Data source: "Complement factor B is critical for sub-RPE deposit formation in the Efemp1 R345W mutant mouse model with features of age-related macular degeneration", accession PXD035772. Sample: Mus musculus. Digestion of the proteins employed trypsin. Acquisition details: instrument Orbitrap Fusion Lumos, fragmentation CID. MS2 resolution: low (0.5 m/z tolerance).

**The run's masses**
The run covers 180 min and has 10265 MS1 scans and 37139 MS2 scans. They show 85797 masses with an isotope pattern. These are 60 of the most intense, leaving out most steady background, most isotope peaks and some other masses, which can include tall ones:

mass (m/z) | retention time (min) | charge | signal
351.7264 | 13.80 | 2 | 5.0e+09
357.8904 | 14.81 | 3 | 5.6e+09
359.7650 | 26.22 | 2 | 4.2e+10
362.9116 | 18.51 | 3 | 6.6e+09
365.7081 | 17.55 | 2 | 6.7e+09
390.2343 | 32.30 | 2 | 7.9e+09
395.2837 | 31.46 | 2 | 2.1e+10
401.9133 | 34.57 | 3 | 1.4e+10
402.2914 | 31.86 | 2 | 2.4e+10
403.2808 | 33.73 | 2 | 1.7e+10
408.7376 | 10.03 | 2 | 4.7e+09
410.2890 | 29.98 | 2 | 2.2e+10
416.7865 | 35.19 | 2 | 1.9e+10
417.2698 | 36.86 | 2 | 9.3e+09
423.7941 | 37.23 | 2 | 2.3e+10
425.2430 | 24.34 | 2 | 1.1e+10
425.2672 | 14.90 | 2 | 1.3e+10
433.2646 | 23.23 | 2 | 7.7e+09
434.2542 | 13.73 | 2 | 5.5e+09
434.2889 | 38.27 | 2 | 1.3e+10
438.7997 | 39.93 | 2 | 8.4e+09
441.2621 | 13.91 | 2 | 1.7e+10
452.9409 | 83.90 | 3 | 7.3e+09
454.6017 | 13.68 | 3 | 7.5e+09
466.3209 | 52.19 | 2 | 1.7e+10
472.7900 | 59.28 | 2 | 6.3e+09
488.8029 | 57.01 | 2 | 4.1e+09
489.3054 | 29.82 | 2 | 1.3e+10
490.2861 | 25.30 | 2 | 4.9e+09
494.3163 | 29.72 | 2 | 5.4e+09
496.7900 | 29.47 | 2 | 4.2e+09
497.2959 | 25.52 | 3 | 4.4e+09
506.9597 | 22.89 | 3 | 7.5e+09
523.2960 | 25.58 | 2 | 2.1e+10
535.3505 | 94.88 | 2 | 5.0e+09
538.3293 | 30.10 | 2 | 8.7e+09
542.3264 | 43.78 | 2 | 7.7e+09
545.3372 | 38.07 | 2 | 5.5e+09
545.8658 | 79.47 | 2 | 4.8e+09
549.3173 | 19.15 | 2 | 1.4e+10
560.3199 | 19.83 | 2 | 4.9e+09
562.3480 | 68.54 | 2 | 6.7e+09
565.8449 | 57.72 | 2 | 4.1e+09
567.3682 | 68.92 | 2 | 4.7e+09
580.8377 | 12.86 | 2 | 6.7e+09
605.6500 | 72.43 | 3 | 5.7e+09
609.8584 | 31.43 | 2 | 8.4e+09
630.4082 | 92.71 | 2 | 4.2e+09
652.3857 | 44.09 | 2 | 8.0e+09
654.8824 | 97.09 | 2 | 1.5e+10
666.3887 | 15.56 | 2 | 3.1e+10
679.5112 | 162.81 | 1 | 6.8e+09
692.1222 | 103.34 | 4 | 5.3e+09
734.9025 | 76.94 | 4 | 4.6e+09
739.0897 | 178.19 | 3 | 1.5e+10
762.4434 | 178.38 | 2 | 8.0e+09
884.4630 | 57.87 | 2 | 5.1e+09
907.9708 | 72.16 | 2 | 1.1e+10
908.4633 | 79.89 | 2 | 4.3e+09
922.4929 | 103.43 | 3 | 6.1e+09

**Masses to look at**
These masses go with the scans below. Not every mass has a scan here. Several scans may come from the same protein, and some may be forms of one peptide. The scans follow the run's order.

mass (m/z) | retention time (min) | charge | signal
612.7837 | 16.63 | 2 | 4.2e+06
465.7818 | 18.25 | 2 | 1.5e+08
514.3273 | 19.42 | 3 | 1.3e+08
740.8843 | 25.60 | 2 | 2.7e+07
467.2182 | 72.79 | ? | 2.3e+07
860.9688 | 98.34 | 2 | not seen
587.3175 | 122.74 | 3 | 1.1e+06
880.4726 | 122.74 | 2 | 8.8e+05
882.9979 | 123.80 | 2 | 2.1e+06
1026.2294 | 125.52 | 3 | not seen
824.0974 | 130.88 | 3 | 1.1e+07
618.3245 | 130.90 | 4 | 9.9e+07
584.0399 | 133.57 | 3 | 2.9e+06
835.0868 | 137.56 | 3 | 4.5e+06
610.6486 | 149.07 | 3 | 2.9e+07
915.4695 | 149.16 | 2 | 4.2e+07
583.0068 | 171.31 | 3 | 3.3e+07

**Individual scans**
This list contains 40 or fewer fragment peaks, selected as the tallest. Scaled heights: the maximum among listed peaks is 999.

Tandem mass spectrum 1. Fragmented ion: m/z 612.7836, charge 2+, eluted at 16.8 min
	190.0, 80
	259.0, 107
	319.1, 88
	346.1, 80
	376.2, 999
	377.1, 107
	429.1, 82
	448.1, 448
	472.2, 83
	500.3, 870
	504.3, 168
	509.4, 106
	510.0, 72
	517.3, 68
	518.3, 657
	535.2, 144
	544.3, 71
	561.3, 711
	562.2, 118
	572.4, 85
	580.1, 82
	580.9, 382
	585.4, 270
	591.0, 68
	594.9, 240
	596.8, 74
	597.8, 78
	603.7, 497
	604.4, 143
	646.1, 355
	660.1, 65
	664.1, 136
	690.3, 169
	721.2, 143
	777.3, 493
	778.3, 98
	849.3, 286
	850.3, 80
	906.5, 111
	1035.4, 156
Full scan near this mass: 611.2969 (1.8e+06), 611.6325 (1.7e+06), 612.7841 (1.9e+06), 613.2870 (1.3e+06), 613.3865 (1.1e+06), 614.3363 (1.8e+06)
Matches:
  (+42.01)-M(+15.99)EESEGQK(+229.16) [firm, 99%]
Source protein: Sickle tail protein (Skt, A2AQ25)
Annotated peaks:
| m/z | ion |
|---|---|
| 190.0 | b1 |
| 319.1 | b2 |
| 346.1 | y4(2+) |
| 376.2 | y1 |
| 377.1 | y1 13C |
| 448.1 | b3 |
| 504.3 | y2 |
| 509.4 | y7-18(2+) |
| 517.3 | b4-18 |
| 518.3 | y7(2+) |
| 535.2 | b4 |
| 544.3 | y3-17 |
| 561.3 | y3 |
| 562.2 | y3 13C |
| 603.7 | precursor-18(2+) |
| 646.1 | b5-18 |
| 664.1 | b5 |
| 690.3 | y4 |
| 721.2 | b6 |
| 777.3 | y5 |
| 778.3 | y5 13C |
| 849.3 | b7 |
| 850.3 | b7 13C |
| 906.5 | y6 |
| 1035.4 | y7 |

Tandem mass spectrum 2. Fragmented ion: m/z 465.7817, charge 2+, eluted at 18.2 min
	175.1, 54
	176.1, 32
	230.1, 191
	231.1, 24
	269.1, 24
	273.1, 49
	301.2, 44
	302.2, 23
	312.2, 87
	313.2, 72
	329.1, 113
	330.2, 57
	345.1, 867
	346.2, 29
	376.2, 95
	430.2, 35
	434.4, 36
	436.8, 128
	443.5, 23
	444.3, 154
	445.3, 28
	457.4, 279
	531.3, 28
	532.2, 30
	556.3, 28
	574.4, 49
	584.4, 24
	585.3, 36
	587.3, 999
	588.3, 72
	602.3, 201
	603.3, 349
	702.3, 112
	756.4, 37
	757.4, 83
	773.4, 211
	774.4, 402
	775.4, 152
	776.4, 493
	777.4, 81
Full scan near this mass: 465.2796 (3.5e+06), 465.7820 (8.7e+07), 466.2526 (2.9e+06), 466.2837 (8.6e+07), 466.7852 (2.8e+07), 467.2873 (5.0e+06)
Matches:
  (+229.16)-VTTAPGR [good, 90%]
Source protein: High mobility group protein HMG-I/HMG-Y (Hmga1, P17095)
Annotated peaks:
| m/z | ion |
|---|---|
| 175.1 | y1 |
| 301.2 | a1 |
| 312.2 | y3-17 |
| 329.1 | y3 or b1 |
| 430.2 | b2 |
| 531.3 | b3 |
| 574.4 | a4 |
| 602.3 | y6 or b4 |
| 756.4 | b6 |

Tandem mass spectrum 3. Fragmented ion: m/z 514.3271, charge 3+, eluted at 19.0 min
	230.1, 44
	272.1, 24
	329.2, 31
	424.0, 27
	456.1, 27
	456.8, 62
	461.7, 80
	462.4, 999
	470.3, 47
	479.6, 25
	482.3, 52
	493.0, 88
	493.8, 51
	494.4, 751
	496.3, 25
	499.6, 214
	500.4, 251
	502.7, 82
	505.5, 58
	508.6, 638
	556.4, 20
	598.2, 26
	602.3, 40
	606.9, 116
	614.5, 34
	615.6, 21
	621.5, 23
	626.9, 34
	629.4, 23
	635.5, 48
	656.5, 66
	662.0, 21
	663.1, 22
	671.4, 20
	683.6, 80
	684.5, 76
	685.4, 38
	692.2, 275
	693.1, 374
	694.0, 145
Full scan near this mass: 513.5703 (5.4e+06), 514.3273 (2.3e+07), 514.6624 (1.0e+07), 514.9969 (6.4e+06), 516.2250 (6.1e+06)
Matches:
  (+229.16)-VTTAPGRK(+229.16)PR [firm, 99%]
Source protein: High mobility group protein HMG-I/HMG-Y (Hmga1, P17095)
Annotated peaks:
| m/z | ion |
|---|---|
| 272.1 | y2 |
| 329.2 | b1 |
| 456.8 | b7(2+) |
| 470.3 | y6(2+) |
| 508.6 | precursor-18(3+) |
| 602.3 | b4 |
| 606.9 | y9(2+) |
| 629.4 | y3 |
| 635.5 | b8(2+) |

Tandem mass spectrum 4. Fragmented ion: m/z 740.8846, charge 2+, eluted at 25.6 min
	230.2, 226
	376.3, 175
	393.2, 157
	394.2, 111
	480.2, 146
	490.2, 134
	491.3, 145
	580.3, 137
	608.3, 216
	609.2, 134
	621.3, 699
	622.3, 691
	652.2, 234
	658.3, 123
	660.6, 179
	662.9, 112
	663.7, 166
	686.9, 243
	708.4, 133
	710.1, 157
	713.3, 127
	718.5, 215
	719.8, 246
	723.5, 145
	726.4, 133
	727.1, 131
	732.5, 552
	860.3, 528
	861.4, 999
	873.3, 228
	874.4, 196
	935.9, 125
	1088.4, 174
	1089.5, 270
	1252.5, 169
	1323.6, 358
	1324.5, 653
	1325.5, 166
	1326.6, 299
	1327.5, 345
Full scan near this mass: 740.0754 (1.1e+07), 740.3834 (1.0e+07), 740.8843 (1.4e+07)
Matches:
  (+229.16)-YSQHDMNK(+229.16) [firm, 98%]
Source protein: Annexin A1 (Anxa1, P10107)
Annotated peaks:
| m/z | ion |
|---|---|
| 376.3 | y1 |
| 393.2 | b1 |
| 480.2 | b2 |
| 490.2 | y2 |
| 580.3 | a3 |
| 608.3 | b3 |
| 621.3 | y3 |
| 860.3 | b5 |
| 873.3 | y5 |
| 1088.4 | y7 |

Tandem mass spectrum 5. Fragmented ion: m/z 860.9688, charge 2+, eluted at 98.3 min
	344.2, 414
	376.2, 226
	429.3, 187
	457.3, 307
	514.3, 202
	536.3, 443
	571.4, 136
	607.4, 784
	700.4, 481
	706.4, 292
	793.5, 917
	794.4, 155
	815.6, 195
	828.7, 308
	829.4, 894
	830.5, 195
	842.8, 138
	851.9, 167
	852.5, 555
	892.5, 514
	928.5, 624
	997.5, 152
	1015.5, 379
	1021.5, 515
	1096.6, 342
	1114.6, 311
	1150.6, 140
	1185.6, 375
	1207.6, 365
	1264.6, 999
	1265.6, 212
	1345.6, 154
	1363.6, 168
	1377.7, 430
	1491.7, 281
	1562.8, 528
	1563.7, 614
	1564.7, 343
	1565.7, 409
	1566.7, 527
Matches:
  (+229.16)-NLGGEEVSVAC(+57.02)K(+229.16) [firm, 99%]
Source protein: Alpha-2-HS-glycoprotein (Ahsg, P29699)
Annotated peaks:
| m/z | ion |
|---|---|
| 344.2 | b1 |
| 376.2 | y1 |
| 429.3 | a2 |
| 457.3 | b2 |
| 514.3 | b3 |
| 536.3 | y2 |
| 571.4 | b4 |
| 607.4 | y3 |
| 700.4 | b5 |
| 706.4 | y4 |
| 793.5 | y5 |
| 794.4 | y5 13C |
| 829.4 | b6 |
| 830.5 | b6 13C |
| 851.9 | precursor-18(2+) |
| 892.5 | y6 |
| 928.5 | b7 |
| 997.5 | b8-18 |
| 1015.5 | b8 |
| 1021.5 | y7 |
| 1096.6 | b9-18 |
| 1114.6 | b9 |
| 1150.6 | y8 |
| 1185.6 | b10 |
| 1207.6 | y9 |
| 1264.6 | y10 |
| 1265.6 | y10 13C |
| 1345.6 | b11 |
| 1377.7 | y11 |

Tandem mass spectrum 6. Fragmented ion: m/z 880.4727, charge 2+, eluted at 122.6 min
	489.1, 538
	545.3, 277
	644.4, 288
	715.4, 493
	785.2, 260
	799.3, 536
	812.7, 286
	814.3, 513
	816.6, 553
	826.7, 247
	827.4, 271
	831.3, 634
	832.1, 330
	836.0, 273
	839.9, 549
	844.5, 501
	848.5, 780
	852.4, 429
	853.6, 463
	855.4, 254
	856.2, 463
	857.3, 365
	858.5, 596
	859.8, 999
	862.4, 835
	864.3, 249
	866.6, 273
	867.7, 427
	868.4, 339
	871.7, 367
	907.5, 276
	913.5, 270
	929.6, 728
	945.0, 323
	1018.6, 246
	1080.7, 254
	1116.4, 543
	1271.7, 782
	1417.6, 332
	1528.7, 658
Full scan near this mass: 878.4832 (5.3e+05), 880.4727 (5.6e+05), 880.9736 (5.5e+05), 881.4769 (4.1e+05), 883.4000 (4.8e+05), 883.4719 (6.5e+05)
Matches:
  (+229.16)-LTTVAVDQVDAADGR [firm, 99%]
Source protein: Semaphorin-3F (Sema3f, O88632)
Annotated peaks:
| m/z | ion |
|---|---|
| 489.1 | y5 |
| 545.3 | b3 |
| 644.4 | b4 |
| 715.4 | b5 |
| 831.3 | y8 |
| 871.7 | precursor-18(2+) |
| 929.6 | b7 |
| 1116.4 | y11 |
| 1271.7 | b10 |
| 1417.6 | y14 |
| 1528.7 | b13 |

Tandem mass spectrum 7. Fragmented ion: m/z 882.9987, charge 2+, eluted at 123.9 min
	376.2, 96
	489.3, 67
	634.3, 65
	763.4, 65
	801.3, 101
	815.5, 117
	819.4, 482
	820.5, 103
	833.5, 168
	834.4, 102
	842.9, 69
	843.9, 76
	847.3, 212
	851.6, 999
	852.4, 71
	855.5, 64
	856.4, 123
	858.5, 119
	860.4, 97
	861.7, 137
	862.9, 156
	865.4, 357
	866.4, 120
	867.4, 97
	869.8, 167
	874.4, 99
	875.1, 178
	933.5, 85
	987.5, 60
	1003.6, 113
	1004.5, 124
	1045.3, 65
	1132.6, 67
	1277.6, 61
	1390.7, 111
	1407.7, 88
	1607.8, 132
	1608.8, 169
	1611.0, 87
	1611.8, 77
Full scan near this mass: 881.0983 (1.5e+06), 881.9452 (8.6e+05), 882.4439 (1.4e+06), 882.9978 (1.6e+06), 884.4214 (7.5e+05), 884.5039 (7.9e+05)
Matches:
  (+229.16)-EFQQGISQELK(+229.16) [firm, 99%]
Source protein: Germ cell-specific gene 1 protein (Gsg1, Q8R1W2)
Annotated peaks:
| m/z | ion |
|---|---|
| 376.2 | y1 |
| 489.3 | y2 |
| 634.3 | b3 |
| 801.3 | b5-18 |
| 815.5 | y5-18 |
| 819.4 | b5 |
| 820.5 | b5 13C |
| 833.5 | y5 |
| 834.4 | y5 13C |
| 1003.6 | y7 |

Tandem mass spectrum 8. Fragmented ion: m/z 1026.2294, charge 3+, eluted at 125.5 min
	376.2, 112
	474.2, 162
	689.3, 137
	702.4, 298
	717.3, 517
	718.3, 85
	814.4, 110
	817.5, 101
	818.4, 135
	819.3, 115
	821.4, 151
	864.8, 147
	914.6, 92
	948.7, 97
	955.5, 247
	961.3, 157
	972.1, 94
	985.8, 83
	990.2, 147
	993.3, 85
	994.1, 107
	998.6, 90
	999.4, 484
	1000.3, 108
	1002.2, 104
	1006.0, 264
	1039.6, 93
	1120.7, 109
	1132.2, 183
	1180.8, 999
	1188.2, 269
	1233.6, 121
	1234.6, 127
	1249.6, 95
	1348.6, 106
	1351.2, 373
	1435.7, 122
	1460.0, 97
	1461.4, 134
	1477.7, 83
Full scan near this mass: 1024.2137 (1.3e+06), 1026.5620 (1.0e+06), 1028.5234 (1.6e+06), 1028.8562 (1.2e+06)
Matches:
  (+229.16)-EDNEPPPLQVSPTSK(+229.16)PTVPNDK(+229.16) [good, 90%]
Source protein: Cardiomyopathy-associated protein 5 (Cmya5, Q70KF4)
Annotated peaks:
| m/z | ion |
|---|---|
| 376.2 | y1 |
| 474.2 | b2 |
| 689.3 | a4 |
| 702.4 | y4 |
| 717.3 | b4 |
| 718.3 | b4 13C |
| 814.4 | b5 |
| 817.5 | b13(2+) |
| 821.4 | y11(2+) |
| 914.6 | y13(2+) |
| 999.4 | y7 |
| 1000.3 | y7 13C |
| 1039.6 | b15(2+) |
| 1132.2 | y17(2+) |
| 1180.8 | y18(2+) |
| 1188.2 | b18(2+) |
| 1249.6 | b9 |
| 1348.6 | b10 |
| 1351.2 | b21(2+) |
| 1435.7 | b11 |

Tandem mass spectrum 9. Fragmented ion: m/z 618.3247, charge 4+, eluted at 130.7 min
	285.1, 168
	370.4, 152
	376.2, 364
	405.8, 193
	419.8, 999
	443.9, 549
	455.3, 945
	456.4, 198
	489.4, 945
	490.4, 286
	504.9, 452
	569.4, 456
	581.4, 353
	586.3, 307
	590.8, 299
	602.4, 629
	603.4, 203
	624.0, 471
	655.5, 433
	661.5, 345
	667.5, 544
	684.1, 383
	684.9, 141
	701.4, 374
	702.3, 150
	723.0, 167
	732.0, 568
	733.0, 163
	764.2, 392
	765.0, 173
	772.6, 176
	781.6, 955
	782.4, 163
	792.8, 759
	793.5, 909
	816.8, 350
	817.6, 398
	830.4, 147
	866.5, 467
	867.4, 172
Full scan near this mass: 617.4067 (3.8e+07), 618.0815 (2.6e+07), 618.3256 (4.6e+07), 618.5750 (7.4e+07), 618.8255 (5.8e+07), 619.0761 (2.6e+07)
Matches:
  (+229.16)-QLTEHAVEGDC(+57.02)DFHILK(+229.16) [firm, 99%]
Source protein: Alpha-2-HS-glycoprotein (Ahsg, P29699)
Annotated peaks:
| m/z | ion |
|---|---|
| 370.4 | y4(2+) |
| 376.2 | y1 |
| 419.8 | b5(2+) |
| 455.3 | b6(2+) |
| 489.4 | y2 |
| 490.4 | y2 13C |
| 504.9 | b7(2+) |
| 569.4 | b8(2+) |
| 590.8 | y13(3+) |
| 602.4 | y3 |
| 603.4 | y3 13C |
| 655.5 | b10(2+) |
| 667.5 | y9(2+) or y15(3+) |
| 701.4 | b4 |
| 702.3 | b4 13C |
| 723.0 | y10-18(2+) |
| 732.0 | y10(2+) |
| 772.6 | y11-18(2+) |
| 781.6 | y11(2+) |
| 792.8 | b12(2+) |
| 816.8 | y12(2+) |
| 866.5 | b13(2+) |

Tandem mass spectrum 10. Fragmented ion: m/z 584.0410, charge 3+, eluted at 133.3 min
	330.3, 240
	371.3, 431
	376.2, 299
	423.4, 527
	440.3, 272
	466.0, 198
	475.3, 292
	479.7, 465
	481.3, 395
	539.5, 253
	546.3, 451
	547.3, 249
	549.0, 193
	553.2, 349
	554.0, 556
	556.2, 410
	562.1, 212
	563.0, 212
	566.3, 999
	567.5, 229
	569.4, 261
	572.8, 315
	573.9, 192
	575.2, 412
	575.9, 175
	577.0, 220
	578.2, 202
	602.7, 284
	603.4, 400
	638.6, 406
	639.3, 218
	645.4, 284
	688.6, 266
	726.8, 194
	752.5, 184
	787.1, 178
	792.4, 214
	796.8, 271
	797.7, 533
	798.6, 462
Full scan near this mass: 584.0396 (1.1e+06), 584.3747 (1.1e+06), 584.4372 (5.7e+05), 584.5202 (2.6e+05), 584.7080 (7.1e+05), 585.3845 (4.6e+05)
Matches:
  (+229.16)-K(+229.16)EEIFVAVK(+229.16) [firm, 99%]
Source protein: Beta-1,3-glucosyltransferase (B3glct, Q8BHT6)
Annotated peaks:
| m/z | ion |
|---|---|
| 376.2 | y1 |
| 423.4 | b3(2+) |
| 475.3 | y2 |
| 479.7 | b4(2+) |
| 546.3 | y3 |
| 553.2 | b5(2+) |
| 602.7 | b6(2+) |
| 638.6 | b7(2+) |
| 645.4 | y4 |
| 792.4 | y5 |

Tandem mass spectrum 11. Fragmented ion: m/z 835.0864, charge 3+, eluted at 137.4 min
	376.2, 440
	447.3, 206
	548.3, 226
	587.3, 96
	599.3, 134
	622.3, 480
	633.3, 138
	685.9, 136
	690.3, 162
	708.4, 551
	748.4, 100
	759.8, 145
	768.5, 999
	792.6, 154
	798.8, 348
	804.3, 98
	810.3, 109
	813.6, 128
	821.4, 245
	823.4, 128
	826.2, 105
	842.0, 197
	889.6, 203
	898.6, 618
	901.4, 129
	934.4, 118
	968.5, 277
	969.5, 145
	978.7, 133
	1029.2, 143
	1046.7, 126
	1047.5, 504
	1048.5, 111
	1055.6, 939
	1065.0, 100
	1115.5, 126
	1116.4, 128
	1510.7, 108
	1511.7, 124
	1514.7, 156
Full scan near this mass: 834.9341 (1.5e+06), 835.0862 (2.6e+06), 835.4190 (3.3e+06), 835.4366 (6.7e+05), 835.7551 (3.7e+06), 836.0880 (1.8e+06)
Matches:
  (+229.16)-M(+15.99)ANAGPNTNGSQFFIC(+57.02)TAK(+229.16) [good, 90%]
  (+229.16)-MANAGP(+15.99)NTNGSQFFIC(+57.02)TAK(+229.16) [speculative, 5%]
Same sequence; the site is what is uncertain.
Source protein: Peptidyl-prolyl cis-trans isomerase A (Ppia, P17742)
Annotated peaks (first sequence):
| m/z | ion |
|---|---|
| 376.2 | y1 |
| 447.3 | y2 |
| 548.3 | y3 |
| 587.3 | b10(2+) |
| 622.3 | y8(2+) or b11-18(2+) |
| 633.3 | b4 |
| 685.9 | b12-18(2+) or y10-17(2+) |
| 690.3 | b5 |
| 708.4 | y4 |
| 759.8 | b13-18(2+) or b13-17(2+) |
| 768.5 | b13(2+) |
| 804.3 | y5-17 |
| 821.4 | y5 |
| 842.0 | b14(2+) |
| 889.6 | b15-18(2+) |
| 898.6 | b15(2+) |
| 901.4 | b7 |
| 968.5 | y6 |
| 969.5 | y6 13C |
| 978.7 | b16(2+) |
| 1029.2 | b17(2+) |
| 1055.6 | b18-18(2+) |
| 1115.5 | y7 |
| 1116.4 | b9 |

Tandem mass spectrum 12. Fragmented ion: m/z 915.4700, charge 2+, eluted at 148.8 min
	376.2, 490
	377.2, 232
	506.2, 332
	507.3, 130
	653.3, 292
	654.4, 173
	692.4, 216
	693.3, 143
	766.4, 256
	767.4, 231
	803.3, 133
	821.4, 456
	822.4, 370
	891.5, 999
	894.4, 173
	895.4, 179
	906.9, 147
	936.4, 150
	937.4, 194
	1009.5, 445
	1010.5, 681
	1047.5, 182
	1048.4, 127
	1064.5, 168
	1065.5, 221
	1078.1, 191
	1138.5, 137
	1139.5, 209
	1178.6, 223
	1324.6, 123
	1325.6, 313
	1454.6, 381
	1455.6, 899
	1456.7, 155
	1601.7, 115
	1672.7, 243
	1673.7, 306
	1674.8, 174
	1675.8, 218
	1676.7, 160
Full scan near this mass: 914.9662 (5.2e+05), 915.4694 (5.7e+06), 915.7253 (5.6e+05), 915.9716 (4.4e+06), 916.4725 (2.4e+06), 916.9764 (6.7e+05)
Matches:
  (+229.16)-FEFIQDESGGDK(+229.16) [firm, 99%]
Source protein: Lactadherin (Mfge8, P21956)
Annotated peaks:
| m/z | ion |
|---|---|
| 376.2 | y1 |
| 377.2 | b1 |
| 506.2 | b2 |
| 507.3 | b2 13C |
| 653.3 | b3 |
| 692.4 | y5 |
| 766.4 | b4 |
| 803.3 | y6-18 |
| 821.4 | y6 |
| 894.4 | b5 |
| 936.4 | y7 |
| 1009.5 | b6 |
| 1047.5 | y8-17 |
| 1048.4 | y8-17 13C |
| 1064.5 | y8 |
| 1138.5 | b7 |
| 1324.6 | y10 |
| 1454.6 | b11 |

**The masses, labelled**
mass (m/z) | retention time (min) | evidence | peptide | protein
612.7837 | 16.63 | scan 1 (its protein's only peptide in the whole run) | (+42.01)-M(+15.99)EESEGQK(+229.16) | Skt (rests on one peptide)
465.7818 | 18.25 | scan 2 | (+229.16)-VTTAPGR | Hmga1
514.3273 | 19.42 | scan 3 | (+229.16)-VTTAPGRK(+229.16)PR | Hmga1
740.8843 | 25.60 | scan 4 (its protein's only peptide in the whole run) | (+229.16)-YSQHDMNK(+229.16) | Anxa1 (rests on one peptide)
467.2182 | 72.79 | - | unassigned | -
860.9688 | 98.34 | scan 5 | (+229.16)-NLGGEEVSVAC(+57.02)K(+229.16) | Ahsg
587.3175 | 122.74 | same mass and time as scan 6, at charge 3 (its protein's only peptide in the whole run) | (+229.16)-LTTVAVDQVDAADGR | Sema3f (rests on one peptide)
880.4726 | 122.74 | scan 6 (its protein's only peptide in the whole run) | (+229.16)-LTTVAVDQVDAADGR | Sema3f (rests on one peptide)
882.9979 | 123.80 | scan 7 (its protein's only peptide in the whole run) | (+229.16)-EFQQGISQELK(+229.16) | Gsg1 (rests on one peptide)
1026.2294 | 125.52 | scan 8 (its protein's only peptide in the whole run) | (+229.16)-EDNEPPPLQVSPTSK(+229.16)PTVPNDK(+229.16) | Cmya5 (rests on one peptide)
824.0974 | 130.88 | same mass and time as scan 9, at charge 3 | (+229.16)-QLTEHAVEGDC(+57.02)DFHILK(+229.16) | Ahsg
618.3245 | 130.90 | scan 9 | (+229.16)-QLTEHAVEGDC(+57.02)DFHILK(+229.16) | Ahsg
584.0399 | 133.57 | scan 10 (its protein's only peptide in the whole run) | (+229.16)-K(+229.16)EEIFVAVK(+229.16) | B3glct (rests on one peptide)
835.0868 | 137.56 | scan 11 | (+229.16)-M(+15.99)ANAGPNTNGSQFFIC(+57.02)TAK(+229.16) (site uncertain) | Ppia
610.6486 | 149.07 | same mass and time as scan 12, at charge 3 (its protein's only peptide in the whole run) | (+229.16)-FEFIQDESGGDK(+229.16) | Mfge8 (rests on one peptide)
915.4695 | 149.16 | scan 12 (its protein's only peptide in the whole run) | (+229.16)-FEFIQDESGGDK(+229.16) | Mfge8 (rests on one peptide)
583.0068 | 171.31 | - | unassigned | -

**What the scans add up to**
- Scans 2 and 3: 2 peptides of High mobility group protein HMG-I/HMG-Y (Hmga1, P17095). These scans cover residues 75-84 of its 107 residues.
- Scans 5 and 9: 2 peptides of Alpha-2-HS-glycoprotein (Ahsg, P29699). These scans cover residues 104-120 and 237-248 of its 345 residues.